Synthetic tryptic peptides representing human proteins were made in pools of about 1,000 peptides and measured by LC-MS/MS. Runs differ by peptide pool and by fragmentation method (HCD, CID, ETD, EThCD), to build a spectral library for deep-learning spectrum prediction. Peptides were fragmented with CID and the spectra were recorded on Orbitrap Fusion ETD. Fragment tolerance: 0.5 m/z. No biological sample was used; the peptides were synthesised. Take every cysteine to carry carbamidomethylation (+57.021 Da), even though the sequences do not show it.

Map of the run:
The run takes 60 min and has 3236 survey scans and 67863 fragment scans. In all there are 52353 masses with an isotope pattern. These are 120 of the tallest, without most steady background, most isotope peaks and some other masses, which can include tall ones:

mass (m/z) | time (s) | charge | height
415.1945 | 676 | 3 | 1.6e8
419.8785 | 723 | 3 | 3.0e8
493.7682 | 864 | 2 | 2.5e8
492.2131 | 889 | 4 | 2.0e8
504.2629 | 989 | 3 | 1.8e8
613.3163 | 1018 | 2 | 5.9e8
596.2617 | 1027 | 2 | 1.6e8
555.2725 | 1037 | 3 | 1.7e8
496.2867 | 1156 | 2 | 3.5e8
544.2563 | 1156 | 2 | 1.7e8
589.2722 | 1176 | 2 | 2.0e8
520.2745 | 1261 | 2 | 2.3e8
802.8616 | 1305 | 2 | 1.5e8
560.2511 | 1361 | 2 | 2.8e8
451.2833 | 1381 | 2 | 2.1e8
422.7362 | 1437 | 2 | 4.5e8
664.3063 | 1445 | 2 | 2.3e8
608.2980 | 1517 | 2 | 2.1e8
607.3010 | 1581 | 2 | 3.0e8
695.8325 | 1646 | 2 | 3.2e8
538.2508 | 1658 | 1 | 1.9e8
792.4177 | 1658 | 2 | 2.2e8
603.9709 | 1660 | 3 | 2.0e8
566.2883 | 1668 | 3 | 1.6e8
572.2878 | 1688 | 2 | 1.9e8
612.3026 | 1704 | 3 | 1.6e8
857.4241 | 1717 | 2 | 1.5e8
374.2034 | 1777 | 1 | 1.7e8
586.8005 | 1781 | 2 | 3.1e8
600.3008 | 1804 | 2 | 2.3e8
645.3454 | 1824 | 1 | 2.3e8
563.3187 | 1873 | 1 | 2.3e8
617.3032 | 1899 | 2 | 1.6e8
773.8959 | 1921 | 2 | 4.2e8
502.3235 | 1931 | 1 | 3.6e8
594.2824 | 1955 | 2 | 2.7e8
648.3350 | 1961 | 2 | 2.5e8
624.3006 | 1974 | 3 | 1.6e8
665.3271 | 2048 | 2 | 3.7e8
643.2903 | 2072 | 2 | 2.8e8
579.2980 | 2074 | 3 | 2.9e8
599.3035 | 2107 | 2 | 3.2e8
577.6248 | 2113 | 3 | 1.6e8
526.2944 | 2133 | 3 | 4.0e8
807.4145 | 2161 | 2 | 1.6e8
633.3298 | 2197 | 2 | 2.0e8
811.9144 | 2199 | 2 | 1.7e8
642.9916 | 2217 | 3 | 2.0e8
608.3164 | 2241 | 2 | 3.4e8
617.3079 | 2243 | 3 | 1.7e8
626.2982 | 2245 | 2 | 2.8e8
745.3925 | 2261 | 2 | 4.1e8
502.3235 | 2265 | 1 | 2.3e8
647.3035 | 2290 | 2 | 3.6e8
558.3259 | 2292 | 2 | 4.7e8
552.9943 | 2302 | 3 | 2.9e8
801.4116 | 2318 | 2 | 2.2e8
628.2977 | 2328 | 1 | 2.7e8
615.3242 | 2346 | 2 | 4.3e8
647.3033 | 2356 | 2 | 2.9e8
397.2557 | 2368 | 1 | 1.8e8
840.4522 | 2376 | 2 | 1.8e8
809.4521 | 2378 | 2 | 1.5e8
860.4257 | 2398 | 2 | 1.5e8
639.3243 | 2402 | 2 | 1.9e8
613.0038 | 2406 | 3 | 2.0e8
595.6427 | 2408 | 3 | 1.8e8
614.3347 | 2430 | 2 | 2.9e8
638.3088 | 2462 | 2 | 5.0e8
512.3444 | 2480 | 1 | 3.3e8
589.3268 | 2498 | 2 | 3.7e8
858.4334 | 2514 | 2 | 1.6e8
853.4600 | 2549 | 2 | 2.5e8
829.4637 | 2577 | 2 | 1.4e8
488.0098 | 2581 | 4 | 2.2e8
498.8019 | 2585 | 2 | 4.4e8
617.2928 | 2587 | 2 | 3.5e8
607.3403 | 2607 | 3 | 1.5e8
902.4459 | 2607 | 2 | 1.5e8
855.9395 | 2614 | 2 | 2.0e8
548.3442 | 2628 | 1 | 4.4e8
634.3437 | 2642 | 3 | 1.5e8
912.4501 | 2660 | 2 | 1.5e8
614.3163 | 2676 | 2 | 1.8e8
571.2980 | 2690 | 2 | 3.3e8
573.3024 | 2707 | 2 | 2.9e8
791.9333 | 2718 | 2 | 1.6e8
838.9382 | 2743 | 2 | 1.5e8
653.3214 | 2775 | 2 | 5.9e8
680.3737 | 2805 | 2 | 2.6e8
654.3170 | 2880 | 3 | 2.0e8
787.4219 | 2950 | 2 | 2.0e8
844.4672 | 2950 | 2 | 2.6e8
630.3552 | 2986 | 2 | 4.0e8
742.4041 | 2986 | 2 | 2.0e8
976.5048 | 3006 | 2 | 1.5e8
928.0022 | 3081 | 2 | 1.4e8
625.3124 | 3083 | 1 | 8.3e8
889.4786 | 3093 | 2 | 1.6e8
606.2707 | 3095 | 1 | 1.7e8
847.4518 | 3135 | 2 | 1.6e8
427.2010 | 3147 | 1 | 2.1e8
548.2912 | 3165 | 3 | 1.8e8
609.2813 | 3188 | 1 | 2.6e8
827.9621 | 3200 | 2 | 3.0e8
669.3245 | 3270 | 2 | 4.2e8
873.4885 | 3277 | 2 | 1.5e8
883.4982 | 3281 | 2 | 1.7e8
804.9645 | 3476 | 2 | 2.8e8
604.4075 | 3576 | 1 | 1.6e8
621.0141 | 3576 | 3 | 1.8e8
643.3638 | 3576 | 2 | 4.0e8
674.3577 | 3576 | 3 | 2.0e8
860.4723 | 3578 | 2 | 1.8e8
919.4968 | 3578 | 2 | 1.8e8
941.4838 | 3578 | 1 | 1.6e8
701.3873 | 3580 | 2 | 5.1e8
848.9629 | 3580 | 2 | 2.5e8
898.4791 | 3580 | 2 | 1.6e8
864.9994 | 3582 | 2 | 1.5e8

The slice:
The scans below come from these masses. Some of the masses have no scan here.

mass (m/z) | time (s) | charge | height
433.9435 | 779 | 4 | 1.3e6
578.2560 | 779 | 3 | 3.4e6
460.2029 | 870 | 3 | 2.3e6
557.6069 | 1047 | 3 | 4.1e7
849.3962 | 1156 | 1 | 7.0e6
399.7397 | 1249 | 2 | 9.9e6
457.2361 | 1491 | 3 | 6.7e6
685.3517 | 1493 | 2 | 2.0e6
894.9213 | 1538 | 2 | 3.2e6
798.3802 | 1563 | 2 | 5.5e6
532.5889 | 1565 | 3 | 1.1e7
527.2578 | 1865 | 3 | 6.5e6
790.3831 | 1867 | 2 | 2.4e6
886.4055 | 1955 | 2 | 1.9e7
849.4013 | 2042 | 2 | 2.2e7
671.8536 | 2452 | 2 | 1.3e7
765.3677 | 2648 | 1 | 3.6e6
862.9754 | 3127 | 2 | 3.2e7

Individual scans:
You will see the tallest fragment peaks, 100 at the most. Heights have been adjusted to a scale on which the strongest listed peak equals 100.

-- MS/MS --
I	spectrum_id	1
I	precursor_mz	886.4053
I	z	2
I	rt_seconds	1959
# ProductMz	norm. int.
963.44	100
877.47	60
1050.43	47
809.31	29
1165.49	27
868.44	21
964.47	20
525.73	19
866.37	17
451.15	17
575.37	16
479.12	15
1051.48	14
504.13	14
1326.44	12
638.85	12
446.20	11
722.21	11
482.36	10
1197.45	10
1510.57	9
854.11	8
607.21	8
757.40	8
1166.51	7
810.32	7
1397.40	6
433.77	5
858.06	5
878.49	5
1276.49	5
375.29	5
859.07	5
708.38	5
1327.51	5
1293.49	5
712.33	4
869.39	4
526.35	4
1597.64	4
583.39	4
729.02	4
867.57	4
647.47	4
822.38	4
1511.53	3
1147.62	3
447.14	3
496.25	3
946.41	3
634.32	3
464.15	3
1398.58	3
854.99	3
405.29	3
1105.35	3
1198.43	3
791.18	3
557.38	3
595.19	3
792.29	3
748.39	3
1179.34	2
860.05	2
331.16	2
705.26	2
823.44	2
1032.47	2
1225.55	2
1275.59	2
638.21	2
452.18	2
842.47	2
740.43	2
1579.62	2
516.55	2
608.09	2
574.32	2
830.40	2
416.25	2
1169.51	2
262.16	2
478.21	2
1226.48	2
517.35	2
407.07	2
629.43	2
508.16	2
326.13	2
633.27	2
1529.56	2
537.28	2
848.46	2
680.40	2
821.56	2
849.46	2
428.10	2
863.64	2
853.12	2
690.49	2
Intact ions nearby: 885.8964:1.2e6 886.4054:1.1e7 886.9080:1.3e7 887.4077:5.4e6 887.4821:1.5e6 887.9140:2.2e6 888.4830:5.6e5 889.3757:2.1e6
Peak labels:
  963.44 y9
  877.47 parent-H2O++
  1050.43 y10
  809.31 b7 or y7
  1165.49 y11
  964.47 y9 isotope
  525.73 y10++
  866.37 y8
  451.15 a4
  575.37 y5
  479.12 b4
  1051.48 y10 isotope
  1326.44 b12
  446.20 y4
  722.21 b6
  482.36 y9++
  1197.45 b11
  1510.57 b14
  607.21 b5
  757.40 y14++
  1166.51 y11 isotope
  1397.40 b13
  433.77 y8++
  1276.49 y12-NH3
  375.29 y3
  1327.51 b12 isotope
  1293.49 y12
  712.33 y6
  1597.64 b15
  583.39 y11++
  867.57 y8 isotope
  1511.53 b14 isotope
  447.14 y4 isotope
  1398.58 b13 isotope
  1198.43 b11 isotope
  791.18 b7-H2O
  1179.34 b11-H2O
  705.26 b6-NH3
  1275.59 y12-H2O
  1579.62 b15-H2O
  608.09 b5 isotope
Call: [Gln->pyro-Glu]-QFGYQDSPGPHEALSR
How sure: secure, 99%

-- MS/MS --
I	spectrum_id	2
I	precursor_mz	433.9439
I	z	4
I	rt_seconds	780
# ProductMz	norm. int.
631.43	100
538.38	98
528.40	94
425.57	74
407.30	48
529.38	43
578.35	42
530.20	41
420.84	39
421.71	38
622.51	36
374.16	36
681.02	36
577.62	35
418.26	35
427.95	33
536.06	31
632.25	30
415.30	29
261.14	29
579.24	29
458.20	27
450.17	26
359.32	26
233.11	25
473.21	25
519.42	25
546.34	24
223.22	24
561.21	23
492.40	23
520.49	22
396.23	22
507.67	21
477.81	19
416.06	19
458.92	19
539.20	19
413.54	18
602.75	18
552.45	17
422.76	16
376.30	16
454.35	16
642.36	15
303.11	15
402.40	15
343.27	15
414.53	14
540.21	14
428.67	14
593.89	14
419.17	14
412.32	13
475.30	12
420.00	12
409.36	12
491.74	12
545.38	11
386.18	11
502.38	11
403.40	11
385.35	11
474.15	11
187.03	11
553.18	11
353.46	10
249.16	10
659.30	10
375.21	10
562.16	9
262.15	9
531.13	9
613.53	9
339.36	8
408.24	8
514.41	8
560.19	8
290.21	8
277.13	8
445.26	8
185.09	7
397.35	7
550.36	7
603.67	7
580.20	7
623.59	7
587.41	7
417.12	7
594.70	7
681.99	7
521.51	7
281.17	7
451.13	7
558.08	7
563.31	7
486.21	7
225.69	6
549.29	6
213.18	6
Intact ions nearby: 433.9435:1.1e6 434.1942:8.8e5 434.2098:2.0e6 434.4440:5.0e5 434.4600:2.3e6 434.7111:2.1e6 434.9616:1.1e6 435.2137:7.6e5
Peak labels:
  528.40 b8++
  577.62 b9++
  450.17 y3
  642.36 b10++
  303.11 y2
  451.13 y3 isotope
  225.69 y3++
Call: IHEHCQSYVEM[Oxidation]QR
How sure: secure, 99%

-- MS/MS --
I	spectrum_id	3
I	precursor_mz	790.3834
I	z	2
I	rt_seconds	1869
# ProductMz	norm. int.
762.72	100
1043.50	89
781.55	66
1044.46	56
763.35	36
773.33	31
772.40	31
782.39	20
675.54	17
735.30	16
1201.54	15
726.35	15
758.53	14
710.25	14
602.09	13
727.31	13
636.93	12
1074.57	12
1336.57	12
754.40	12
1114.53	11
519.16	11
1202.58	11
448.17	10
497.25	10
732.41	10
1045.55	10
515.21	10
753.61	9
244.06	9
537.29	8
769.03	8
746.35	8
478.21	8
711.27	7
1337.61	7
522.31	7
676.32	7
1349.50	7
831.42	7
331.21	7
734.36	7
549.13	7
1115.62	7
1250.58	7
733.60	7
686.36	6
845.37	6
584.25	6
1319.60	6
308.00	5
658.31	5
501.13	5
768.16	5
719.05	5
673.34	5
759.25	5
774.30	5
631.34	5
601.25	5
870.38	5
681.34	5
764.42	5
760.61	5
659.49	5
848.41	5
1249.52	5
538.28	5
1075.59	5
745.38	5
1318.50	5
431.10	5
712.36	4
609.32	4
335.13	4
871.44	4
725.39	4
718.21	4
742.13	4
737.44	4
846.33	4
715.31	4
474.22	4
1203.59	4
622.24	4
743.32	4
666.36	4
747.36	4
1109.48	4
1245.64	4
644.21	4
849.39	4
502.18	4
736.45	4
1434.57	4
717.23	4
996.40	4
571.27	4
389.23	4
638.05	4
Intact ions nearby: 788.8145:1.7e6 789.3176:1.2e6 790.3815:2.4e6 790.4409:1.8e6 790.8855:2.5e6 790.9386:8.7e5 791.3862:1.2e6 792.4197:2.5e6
Peak labels:
  1043.50 y9
  781.55 parent-H2O++
  1044.46 y9 isotope
  1201.54 y11
  710.25 y6
  636.93 y12++
  1336.57 b13
  1114.53 y10
  519.16 b6-H2O
  1202.58 y11 isotope
  448.17 b5-H2O
  244.06 y2
  537.29 b6
  478.21 y4
  711.27 y6 isotope
  1337.61 b13 isotope
  331.21 y3
  1115.62 y10 isotope
  308.00 b3
  601.25 y11++
  870.38 b9
  1249.52 b12
  1318.50 b13-H2O
  609.32 y5
Call: SGYASAPHVTMFSPK
How sure: secure, 99%

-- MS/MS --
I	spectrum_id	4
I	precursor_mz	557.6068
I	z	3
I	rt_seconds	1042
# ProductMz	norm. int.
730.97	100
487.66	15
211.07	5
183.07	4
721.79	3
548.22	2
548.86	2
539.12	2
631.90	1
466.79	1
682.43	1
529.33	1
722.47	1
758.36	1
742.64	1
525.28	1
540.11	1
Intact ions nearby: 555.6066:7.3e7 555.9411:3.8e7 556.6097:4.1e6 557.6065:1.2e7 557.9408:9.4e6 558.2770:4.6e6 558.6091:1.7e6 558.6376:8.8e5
Peak labels:
  730.97 y14++
  487.66 y14+++
  211.07 b2
  183.07 a2
  721.79 y14-H2O++
Call: PLPTGASDSSPCPKEK
How sure: probable, 90%

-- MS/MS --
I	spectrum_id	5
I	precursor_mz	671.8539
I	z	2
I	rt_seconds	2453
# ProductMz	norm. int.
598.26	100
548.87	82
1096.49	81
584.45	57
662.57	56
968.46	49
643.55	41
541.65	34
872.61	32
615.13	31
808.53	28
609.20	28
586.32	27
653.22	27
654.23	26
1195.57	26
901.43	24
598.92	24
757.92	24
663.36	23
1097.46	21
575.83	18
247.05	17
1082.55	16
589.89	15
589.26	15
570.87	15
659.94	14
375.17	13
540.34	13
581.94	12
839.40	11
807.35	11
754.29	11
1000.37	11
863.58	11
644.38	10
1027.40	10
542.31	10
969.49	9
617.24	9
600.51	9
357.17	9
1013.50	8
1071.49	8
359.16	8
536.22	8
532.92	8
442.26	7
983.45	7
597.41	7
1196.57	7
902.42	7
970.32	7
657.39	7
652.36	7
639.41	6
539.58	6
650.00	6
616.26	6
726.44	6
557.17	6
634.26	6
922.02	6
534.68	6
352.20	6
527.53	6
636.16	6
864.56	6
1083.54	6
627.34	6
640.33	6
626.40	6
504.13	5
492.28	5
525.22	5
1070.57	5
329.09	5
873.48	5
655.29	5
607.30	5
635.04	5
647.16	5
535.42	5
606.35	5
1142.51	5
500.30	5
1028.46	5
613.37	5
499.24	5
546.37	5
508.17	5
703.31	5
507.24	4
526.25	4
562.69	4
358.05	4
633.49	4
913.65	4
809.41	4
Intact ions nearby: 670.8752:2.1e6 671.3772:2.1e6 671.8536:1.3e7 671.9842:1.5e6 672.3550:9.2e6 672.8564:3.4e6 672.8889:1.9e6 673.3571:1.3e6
Peak labels:
  598.26 b11++
  548.87 b10++
  1096.49 b10
  662.57 parent-H2O++
  968.46 b9
  615.13 y11++
  1195.57 b11
  901.43 y7
  1097.46 b10 isotope
  247.05 y2
  589.26 b6
  375.17 y3
  839.40 b8
  754.29 y6
  1000.37 y8
  969.49 b9 isotope
  617.24 y5
  357.17 y3-H2O
  1071.49 y9
  536.22 y9++
  442.26 b5
  983.45 y8-NH3
  1196.57 b11 isotope
  902.42 y7 isotope
  726.44 b7
  504.13 y4
  1142.51 y10
Call: ISAAVFHLEQVE
How sure: secure, 99%

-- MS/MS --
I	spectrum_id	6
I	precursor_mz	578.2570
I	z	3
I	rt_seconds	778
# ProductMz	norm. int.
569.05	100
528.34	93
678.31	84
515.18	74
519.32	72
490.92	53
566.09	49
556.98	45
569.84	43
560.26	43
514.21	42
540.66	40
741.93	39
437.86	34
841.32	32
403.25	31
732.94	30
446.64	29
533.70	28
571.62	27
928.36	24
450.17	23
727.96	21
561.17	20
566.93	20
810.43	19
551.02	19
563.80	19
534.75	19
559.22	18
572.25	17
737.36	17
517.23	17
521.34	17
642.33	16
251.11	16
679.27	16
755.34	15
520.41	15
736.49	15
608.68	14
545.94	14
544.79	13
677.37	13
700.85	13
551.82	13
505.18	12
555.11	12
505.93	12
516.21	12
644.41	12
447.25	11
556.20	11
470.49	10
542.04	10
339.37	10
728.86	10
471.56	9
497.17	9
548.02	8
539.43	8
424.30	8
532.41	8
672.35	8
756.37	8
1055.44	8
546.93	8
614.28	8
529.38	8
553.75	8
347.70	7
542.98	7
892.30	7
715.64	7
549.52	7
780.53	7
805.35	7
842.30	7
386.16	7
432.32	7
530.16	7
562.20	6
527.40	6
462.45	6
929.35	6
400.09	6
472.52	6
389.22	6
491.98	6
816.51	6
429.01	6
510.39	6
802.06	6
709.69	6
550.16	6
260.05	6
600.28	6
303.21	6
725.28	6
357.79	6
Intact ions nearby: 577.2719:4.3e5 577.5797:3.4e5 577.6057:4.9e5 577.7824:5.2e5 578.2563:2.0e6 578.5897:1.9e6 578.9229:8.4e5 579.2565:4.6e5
Same neutral mass as scan 2, at another charge and at about the same time. Shared peaks include that scan's b8++, b10++, y2 and y3.
Peak labels:
  528.34 b8++
  678.31 y5
  519.32 b8-H2O++
  540.66 y12+++
  741.93 y11++
  437.86 b7-H2O++
  841.32 y6
  403.25 b6++
  446.64 b7++
  928.36 y7
  450.17 y3
  810.43 y12++
  572.25 parent-H2O+++
  517.23 b4
  642.33 b10++
  251.11 b2
  679.27 y5 isotope
  608.68 y9++
  677.37 y10++ or b5
  339.37 b5++
  1055.44 b8
  892.30 b7
  805.35 b6
  842.30 y6 isotope
  929.35 y7 isotope
  303.21 y2
Call: IHEHCQSYVEM[Oxidation]QR
How sure: secure, 99%

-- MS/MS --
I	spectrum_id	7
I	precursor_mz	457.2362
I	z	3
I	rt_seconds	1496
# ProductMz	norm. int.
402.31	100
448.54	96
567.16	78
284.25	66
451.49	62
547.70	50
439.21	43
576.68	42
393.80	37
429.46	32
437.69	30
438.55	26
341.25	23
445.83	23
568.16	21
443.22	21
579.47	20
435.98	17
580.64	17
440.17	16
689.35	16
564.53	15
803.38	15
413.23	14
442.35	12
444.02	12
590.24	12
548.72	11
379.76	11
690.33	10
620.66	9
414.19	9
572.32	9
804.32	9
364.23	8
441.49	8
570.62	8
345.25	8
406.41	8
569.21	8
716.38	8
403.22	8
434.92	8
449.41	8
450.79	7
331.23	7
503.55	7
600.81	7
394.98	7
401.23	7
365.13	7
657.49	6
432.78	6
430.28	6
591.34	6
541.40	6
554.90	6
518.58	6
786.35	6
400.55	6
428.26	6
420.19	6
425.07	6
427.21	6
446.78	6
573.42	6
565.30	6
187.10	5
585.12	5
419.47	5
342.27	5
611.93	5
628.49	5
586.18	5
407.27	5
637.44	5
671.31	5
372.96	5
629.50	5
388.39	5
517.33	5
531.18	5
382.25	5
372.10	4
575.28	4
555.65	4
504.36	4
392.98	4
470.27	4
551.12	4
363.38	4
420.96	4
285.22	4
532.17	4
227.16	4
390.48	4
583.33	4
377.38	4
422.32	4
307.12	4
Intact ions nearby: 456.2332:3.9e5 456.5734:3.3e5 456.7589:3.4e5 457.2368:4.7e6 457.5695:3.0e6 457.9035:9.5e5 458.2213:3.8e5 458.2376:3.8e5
Peak labels:
  402.31 b7++
  567.16 y4
  284.25 y4++
  451.49 parent-H2O+++
  341.25 y5++
  568.16 y4 isotope
  443.22 b4-H2O
  689.35 b6
  803.38 b7
  590.24 b5
  572.32 y9++ or b5-H2O
  804.32 b7 isotope
  364.23 b3
  345.25 b6++
  470.27 y3
  227.16 b2
  307.12 y2
Call: IIHPEVNPYKC
How sure: secure, 99%

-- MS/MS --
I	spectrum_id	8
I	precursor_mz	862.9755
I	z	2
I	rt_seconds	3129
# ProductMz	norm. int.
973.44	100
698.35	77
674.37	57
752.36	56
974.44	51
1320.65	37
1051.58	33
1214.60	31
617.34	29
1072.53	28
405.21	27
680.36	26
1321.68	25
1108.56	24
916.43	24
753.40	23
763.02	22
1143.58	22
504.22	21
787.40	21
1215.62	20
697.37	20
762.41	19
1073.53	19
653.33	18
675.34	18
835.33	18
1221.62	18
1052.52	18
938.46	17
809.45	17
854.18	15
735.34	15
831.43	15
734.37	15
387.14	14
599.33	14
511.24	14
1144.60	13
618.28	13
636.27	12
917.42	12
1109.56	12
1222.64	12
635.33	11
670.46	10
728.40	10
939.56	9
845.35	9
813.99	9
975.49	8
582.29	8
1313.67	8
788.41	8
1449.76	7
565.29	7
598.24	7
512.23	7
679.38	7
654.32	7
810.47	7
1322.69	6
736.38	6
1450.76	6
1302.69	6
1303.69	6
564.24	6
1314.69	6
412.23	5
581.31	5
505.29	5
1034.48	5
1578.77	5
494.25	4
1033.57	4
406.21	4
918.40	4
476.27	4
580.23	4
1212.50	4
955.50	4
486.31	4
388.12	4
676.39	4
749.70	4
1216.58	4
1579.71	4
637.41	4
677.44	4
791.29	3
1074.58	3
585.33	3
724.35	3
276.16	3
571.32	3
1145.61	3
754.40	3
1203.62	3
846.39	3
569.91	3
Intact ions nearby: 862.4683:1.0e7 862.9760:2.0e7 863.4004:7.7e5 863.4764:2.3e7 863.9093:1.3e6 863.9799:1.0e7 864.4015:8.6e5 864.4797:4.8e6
Peak labels:
  973.44 y9
  674.37 y6
  752.36 b8
  974.44 y9 isotope
  1320.65 b14
  1051.58 b11
  1214.60 y12
  617.34 y5
  1072.53 y10
  405.21 y3
  1321.68 b14 isotope
  1108.56 b12
  916.43 y8
  753.40 b8 isotope
  1143.58 y11
  504.22 y4
  787.40 y7
  1215.62 y12 isotope
  762.41 y15++
  1073.53 y10 isotope
  653.33 b7
  675.34 y6 isotope
  1221.62 b13
  1052.52 b11 isotope
  938.46 b10
  809.45 b9
  854.18 parent-H2O++
  735.34 b8-NH3
  734.37 b8-H2O
  387.14 y3-H2O
  599.33 y5-H2O
  511.24 b5
  1144.60 y11 isotope
  618.28 y5 isotope
  636.27 b7-NH3
  917.42 y8 isotope
  1109.56 b12 isotope
  1222.64 b13 isotope
  635.33 b7-H2O
  939.56 b10 isotope
  582.29 b6
  1313.67 y13
  788.41 y7 isotope
  1449.76 b15
  565.29 b6-NH3
  654.32 b7 isotope
  810.47 b9 isotope
  736.38 b8-NH3 isotope
  1450.76 b15 isotope
  1302.69 b14-H2O
  564.24 b6-H2O
  1314.69 y13 isotope
  412.23 b4
  505.29 y4 isotope
  1034.48 b11-NH3
  1578.77 b16
  494.25 b5-NH3
  1033.57 b11-H2O
  406.21 y3 isotope
  955.50 y9-H2O
  1579.71 b16 isotope
  637.41 b7-NH3 isotope
  724.35 a8
  276.16 y2
  1203.62 b13-H2O
Call: SNPLVAAVGEIGLVEEK
How sure: secure, 99%

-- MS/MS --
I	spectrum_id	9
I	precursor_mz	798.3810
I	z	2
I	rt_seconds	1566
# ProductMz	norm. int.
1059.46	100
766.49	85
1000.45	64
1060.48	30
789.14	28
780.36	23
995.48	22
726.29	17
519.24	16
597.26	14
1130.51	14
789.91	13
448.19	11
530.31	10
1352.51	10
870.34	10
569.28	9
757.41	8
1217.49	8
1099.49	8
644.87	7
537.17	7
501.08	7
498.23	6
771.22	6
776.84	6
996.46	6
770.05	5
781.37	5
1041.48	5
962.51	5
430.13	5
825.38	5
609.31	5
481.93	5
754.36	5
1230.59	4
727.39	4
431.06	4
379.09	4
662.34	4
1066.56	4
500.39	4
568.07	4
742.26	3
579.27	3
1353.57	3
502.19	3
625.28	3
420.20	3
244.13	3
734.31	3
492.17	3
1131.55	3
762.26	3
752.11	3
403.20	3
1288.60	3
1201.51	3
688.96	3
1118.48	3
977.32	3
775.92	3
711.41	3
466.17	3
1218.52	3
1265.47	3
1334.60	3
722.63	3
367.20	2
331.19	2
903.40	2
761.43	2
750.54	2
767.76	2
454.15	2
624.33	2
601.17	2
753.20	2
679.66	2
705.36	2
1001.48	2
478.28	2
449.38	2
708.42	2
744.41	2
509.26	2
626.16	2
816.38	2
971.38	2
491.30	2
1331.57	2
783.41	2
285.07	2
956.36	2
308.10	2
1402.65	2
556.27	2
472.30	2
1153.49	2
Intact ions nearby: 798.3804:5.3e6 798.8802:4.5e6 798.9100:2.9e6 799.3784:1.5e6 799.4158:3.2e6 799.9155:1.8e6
Relative to scan 3, the neutral mass is about 16.00 Da heavier. The peaks in common include scan 3's b3, b6, b9, y2, y3 and y4. Shifted by that mass: that scan's b12 to 1265.47, b13 to 1352.51, y5 to 625.28, y6 to 726.29, y9 to 1059.46.
Peak labels:
  1059.46 y9
  1060.48 y9 isotope
  789.14 parent-H2O++
  726.29 y6
  519.24 b6-H2O
  1130.51 y10
  448.19 b5-H2O
  530.31 y9++
  1352.51 b13
  870.34 b9
  1217.49 y11
  537.17 b6
  771.22 b8
  1041.48 y9-H2O
  825.38 y7
  727.39 y6 isotope
  379.09 b4
  1353.57 b13 isotope
  625.28 y5
  244.13 y2
  1131.55 y10 isotope
  1288.60 y12
  1118.48 b11
  466.17 b5
  1218.52 y11 isotope
  1265.47 b12
  1334.60 b13-H2O
  331.19 y3
  478.28 y4
  449.38 b5-H2O isotope
  509.26 a6
  971.38 b10
  308.10 b3
Call: SGYASAPHVTM[Oxidation]FSPK
How sure: secure, 99%

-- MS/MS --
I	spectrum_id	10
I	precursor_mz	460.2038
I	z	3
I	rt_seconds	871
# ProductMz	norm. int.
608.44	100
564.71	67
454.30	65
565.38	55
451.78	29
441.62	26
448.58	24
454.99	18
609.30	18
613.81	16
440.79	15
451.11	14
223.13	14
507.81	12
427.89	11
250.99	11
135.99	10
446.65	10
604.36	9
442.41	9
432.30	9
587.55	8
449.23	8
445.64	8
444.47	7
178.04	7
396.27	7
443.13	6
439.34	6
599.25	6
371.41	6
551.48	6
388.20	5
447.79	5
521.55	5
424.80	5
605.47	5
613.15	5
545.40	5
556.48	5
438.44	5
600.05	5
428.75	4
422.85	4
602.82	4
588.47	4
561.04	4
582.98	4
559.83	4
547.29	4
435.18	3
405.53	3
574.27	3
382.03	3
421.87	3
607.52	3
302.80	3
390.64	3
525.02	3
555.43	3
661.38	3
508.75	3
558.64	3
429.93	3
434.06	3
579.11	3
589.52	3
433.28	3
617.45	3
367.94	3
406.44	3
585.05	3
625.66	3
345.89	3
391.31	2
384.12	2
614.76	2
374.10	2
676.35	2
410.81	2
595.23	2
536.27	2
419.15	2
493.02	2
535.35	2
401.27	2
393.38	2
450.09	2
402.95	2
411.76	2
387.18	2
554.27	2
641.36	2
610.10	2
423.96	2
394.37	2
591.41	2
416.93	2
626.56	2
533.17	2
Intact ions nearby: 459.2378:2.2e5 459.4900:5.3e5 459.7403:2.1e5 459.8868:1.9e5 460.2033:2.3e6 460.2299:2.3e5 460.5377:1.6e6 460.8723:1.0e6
Peak labels:
  608.44 y9++
  564.71 y8++
  454.30 parent-H2O+++
  223.13 a2
  507.81 y7++
  427.89 y6++
  250.99 b2
  135.99 Imm-Y
  604.36 y4
Call: YSNCLHYHER
How sure: secure, 99%

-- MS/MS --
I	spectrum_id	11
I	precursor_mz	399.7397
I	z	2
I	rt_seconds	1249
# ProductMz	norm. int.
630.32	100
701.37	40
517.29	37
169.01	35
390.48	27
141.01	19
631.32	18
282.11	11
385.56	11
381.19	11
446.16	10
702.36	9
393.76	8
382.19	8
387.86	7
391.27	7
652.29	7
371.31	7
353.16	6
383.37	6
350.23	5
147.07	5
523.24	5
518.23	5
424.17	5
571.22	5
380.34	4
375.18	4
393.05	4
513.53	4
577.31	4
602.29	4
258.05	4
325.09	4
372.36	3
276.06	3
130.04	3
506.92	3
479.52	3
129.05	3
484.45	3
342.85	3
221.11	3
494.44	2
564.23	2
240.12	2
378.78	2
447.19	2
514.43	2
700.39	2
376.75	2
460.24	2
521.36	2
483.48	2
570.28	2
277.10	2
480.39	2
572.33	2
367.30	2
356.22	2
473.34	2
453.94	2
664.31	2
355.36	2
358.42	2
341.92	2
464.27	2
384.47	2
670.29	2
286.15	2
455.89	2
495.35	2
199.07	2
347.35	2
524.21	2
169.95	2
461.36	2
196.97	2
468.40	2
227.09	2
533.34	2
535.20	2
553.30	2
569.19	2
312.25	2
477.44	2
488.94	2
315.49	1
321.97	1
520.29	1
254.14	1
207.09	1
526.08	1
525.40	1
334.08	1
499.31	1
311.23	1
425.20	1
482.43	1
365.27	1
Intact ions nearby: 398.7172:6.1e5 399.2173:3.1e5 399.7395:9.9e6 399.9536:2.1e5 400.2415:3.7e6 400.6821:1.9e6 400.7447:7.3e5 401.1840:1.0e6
Peak labels:
  630.32 y6
  701.37 y7
  517.29 y5
  169.01 b2
  390.48 parent-H2O++
  141.01 a2
  631.32 y6 isotope
  282.11 b3
  446.16 y4
  702.36 y7 isotope
  652.29 b7
  353.16 b4
  147.07 y1
  523.24 b6
  518.23 y5 isotope
  424.17 b5
  375.18 y3
  258.05 y2-H2O
  276.06 y2
  130.04 y1-NH3
  129.05 y1-H2O
  447.19 y4 isotope
  524.21 b6 isotope
  425.20 b5 isotope
Call: PALAAVEK
How sure: secure, 99%

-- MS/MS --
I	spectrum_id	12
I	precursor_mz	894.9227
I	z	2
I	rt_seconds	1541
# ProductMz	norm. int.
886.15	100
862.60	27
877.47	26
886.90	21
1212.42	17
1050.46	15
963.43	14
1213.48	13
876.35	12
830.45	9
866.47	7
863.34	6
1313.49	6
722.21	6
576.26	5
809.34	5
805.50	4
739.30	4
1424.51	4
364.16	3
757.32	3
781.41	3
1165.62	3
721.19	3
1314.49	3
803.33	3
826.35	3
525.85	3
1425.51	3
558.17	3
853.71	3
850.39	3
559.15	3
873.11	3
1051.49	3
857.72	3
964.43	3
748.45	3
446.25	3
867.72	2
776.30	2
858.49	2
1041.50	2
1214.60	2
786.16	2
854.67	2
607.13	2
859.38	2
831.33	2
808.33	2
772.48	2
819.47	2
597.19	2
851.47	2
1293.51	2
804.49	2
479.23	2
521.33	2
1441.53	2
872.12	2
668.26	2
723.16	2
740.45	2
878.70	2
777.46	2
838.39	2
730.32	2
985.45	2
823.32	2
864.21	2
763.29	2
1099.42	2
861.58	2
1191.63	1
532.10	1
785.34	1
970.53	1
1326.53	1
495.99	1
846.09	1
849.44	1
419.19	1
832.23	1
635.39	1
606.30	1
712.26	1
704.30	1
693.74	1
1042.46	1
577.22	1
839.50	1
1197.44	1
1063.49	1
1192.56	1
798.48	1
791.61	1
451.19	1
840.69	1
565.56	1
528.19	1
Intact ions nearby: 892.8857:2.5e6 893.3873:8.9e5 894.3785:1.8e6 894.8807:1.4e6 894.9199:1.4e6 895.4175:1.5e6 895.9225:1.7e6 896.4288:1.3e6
Relative to scan 1, the neutral mass is about 17.03 Da heavier. Shared peaks include scan 1's y4, y8, y9, y10, y10++, y11 and y14++. Moved by the same mass: scan 1's b6 to 739.30.
Peak labels:
  886.15 parent-H2O++
  1050.46 y10
  963.43 y9
  866.47 y8
  722.21 b6-NH3
  739.30 b6
  757.32 y14++
  1165.62 y11
  721.19 b6-H2O
  826.35 b7
  525.85 y10++
  558.17 y5-NH3
  1051.49 y10 isotope
  964.43 y9 isotope
  446.25 y4
  607.13 b5-NH3
  723.16 b6-NH3 isotope
  740.45 b6 isotope
Call: QFGYQDSPGPHEALSR
How sure: secure, 99%

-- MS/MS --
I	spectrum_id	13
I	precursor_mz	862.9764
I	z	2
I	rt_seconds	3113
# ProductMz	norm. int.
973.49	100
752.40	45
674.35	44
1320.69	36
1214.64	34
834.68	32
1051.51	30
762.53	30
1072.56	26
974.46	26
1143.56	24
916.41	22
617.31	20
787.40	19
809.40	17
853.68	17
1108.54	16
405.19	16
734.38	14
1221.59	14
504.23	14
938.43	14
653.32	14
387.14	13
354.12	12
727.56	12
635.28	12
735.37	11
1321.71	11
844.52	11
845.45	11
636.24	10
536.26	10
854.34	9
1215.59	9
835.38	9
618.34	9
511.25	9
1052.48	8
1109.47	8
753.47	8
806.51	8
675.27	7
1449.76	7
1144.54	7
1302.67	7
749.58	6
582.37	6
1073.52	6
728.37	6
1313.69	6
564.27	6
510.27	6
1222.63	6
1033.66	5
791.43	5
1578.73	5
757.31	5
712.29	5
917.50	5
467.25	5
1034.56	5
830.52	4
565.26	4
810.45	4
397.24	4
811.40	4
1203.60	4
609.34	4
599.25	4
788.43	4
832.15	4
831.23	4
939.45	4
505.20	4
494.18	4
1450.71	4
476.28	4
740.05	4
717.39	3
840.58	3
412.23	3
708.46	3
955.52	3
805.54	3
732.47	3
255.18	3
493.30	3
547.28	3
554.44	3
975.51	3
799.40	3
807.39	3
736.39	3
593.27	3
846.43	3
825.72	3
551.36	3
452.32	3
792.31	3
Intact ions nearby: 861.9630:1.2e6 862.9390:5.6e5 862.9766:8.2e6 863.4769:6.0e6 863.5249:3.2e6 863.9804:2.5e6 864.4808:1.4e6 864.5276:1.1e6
Same precursor as scan 8 and at about the same time. Shared peaks include that scan's y7, y8, y9, y10, y11, y12, y13 and y15++.
Peak labels:
  973.49 y9
  752.40 b8
  674.35 y6
  1320.69 b14
  1214.64 y12
  1051.51 b11
  762.53 y15++
  1072.56 y10
  974.46 y9 isotope
  1143.56 y11
  916.41 y8
  617.31 y5
  787.40 y7
  809.40 b9
  1108.54 b12
  405.19 y3
  734.38 b8-H2O
  1221.59 b13
  504.23 y4
  938.43 b10
  653.32 b7
  387.14 y3-H2O
  635.28 b7-H2O
  1321.71 b14 isotope
  1215.59 y12 isotope
  618.34 y5 isotope
  511.25 b5
  1052.48 b11 isotope
  1109.47 b12 isotope
  753.47 b8 isotope
  675.27 y6 isotope
  1449.76 b15
  1144.54 y11 isotope
  1302.67 b14-H2O
  582.37 b6
  1073.52 y10 isotope
  1313.69 y13
  564.27 b6-H2O
  1222.63 b13 isotope
  1033.66 b11-H2O
  791.43 b9-H2O
  1578.73 b16
  917.50 y8 isotope
  810.45 b9 isotope
  1203.60 b13-H2O
  599.25 y5-H2O
  788.43 y7 isotope
  939.45 b10 isotope
  505.20 y4 isotope
  494.18 b5-NH3
  1450.71 b15 isotope
  412.23 b4
  955.52 y9-H2O
  493.30 b5-H2O
Call: SNPLVAAVGEIGLVEEK
How sure: secure, 99%

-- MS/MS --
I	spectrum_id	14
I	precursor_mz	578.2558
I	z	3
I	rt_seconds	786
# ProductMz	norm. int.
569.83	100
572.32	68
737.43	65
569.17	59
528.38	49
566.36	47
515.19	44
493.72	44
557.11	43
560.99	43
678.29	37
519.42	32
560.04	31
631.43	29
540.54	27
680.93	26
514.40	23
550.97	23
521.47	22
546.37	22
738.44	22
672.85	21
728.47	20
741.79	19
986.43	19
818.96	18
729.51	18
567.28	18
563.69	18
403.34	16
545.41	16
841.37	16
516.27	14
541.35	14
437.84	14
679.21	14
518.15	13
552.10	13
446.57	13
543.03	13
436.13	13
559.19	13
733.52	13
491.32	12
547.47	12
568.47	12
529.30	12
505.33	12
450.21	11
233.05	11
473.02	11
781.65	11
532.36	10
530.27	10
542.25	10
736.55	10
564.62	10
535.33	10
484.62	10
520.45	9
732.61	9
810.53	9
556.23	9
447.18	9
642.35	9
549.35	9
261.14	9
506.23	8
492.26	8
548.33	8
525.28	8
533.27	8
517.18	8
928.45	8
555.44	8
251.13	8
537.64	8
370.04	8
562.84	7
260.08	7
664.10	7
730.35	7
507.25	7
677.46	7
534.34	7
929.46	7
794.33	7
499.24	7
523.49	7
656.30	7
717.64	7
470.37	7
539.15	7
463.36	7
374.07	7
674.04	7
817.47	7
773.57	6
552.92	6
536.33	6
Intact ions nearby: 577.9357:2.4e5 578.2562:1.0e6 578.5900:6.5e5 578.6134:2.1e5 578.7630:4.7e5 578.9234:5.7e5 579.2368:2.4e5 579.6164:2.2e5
The same neutral mass as scan 2, in a different charge state and at about the same time. Recurring here: that scan's b8++, b10++ and y3.
Peak labels:
  572.32 parent-H2O+++
  528.38 b8++
  678.29 y5
  519.42 b8-H2O++
  741.79 y11++
  403.34 b6++
  841.37 y6
  679.21 y5 isotope
  450.21 y3
  810.53 y12++
  642.35 b10++
  928.45 y7
  251.13 b2
  499.24 b4-H2O
Call: IHEHCQSYVEM[Oxidation]QR
How sure: secure, 99%

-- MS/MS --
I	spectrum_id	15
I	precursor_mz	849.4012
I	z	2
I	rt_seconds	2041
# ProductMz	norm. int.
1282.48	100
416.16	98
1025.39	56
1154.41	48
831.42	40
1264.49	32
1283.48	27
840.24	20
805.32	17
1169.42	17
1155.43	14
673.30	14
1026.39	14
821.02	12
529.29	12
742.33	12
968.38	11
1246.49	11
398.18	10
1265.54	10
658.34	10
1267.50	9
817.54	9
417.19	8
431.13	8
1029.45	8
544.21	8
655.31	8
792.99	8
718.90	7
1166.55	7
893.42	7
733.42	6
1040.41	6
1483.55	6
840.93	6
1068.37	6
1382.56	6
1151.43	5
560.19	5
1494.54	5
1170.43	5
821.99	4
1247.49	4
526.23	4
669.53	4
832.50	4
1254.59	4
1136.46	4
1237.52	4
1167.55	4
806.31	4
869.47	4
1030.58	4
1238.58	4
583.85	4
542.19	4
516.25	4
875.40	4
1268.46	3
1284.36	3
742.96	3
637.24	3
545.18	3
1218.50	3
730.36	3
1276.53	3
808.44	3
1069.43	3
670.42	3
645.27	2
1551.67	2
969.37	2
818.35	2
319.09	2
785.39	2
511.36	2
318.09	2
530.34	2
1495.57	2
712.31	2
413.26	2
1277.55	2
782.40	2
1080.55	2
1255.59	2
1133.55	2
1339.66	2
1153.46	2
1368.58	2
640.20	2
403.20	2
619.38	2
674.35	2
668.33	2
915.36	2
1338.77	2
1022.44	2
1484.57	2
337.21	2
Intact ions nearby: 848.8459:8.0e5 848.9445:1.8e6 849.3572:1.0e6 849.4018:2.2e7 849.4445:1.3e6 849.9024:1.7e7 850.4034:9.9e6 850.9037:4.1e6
Peak labels: nothing assigned
Call: no peptide assigned

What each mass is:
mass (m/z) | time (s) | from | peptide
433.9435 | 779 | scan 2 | IHEHCQSYVEM[Oxidation]QR
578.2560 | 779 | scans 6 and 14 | IHEHCQSYVEM[Oxidation]QR
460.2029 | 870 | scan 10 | YSNCLHYHER
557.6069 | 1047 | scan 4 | PLPTGASDSSPCPKEK
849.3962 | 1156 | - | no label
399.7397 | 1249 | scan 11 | PALAAVEK
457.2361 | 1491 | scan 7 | IIHPEVNPYKC
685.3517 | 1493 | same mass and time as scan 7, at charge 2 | IIHPEVNPYKC
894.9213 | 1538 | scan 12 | QFGYQDSPGPHEALSR
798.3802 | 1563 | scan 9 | SGYASAPHVTM[Oxidation]FSPK
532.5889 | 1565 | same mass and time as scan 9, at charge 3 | SGYASAPHVTM[Oxidation]FSPK
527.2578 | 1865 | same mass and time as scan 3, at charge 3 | SGYASAPHVTMFSPK
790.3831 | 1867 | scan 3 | SGYASAPHVTMFSPK
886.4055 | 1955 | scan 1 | [Gln->pyro-Glu]-QFGYQDSPGPHEALSR
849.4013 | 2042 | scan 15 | no label
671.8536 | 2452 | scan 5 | ISAAVFHLEQVE
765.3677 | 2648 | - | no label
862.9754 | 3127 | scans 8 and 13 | SNPLVAAVGEIGLVEEK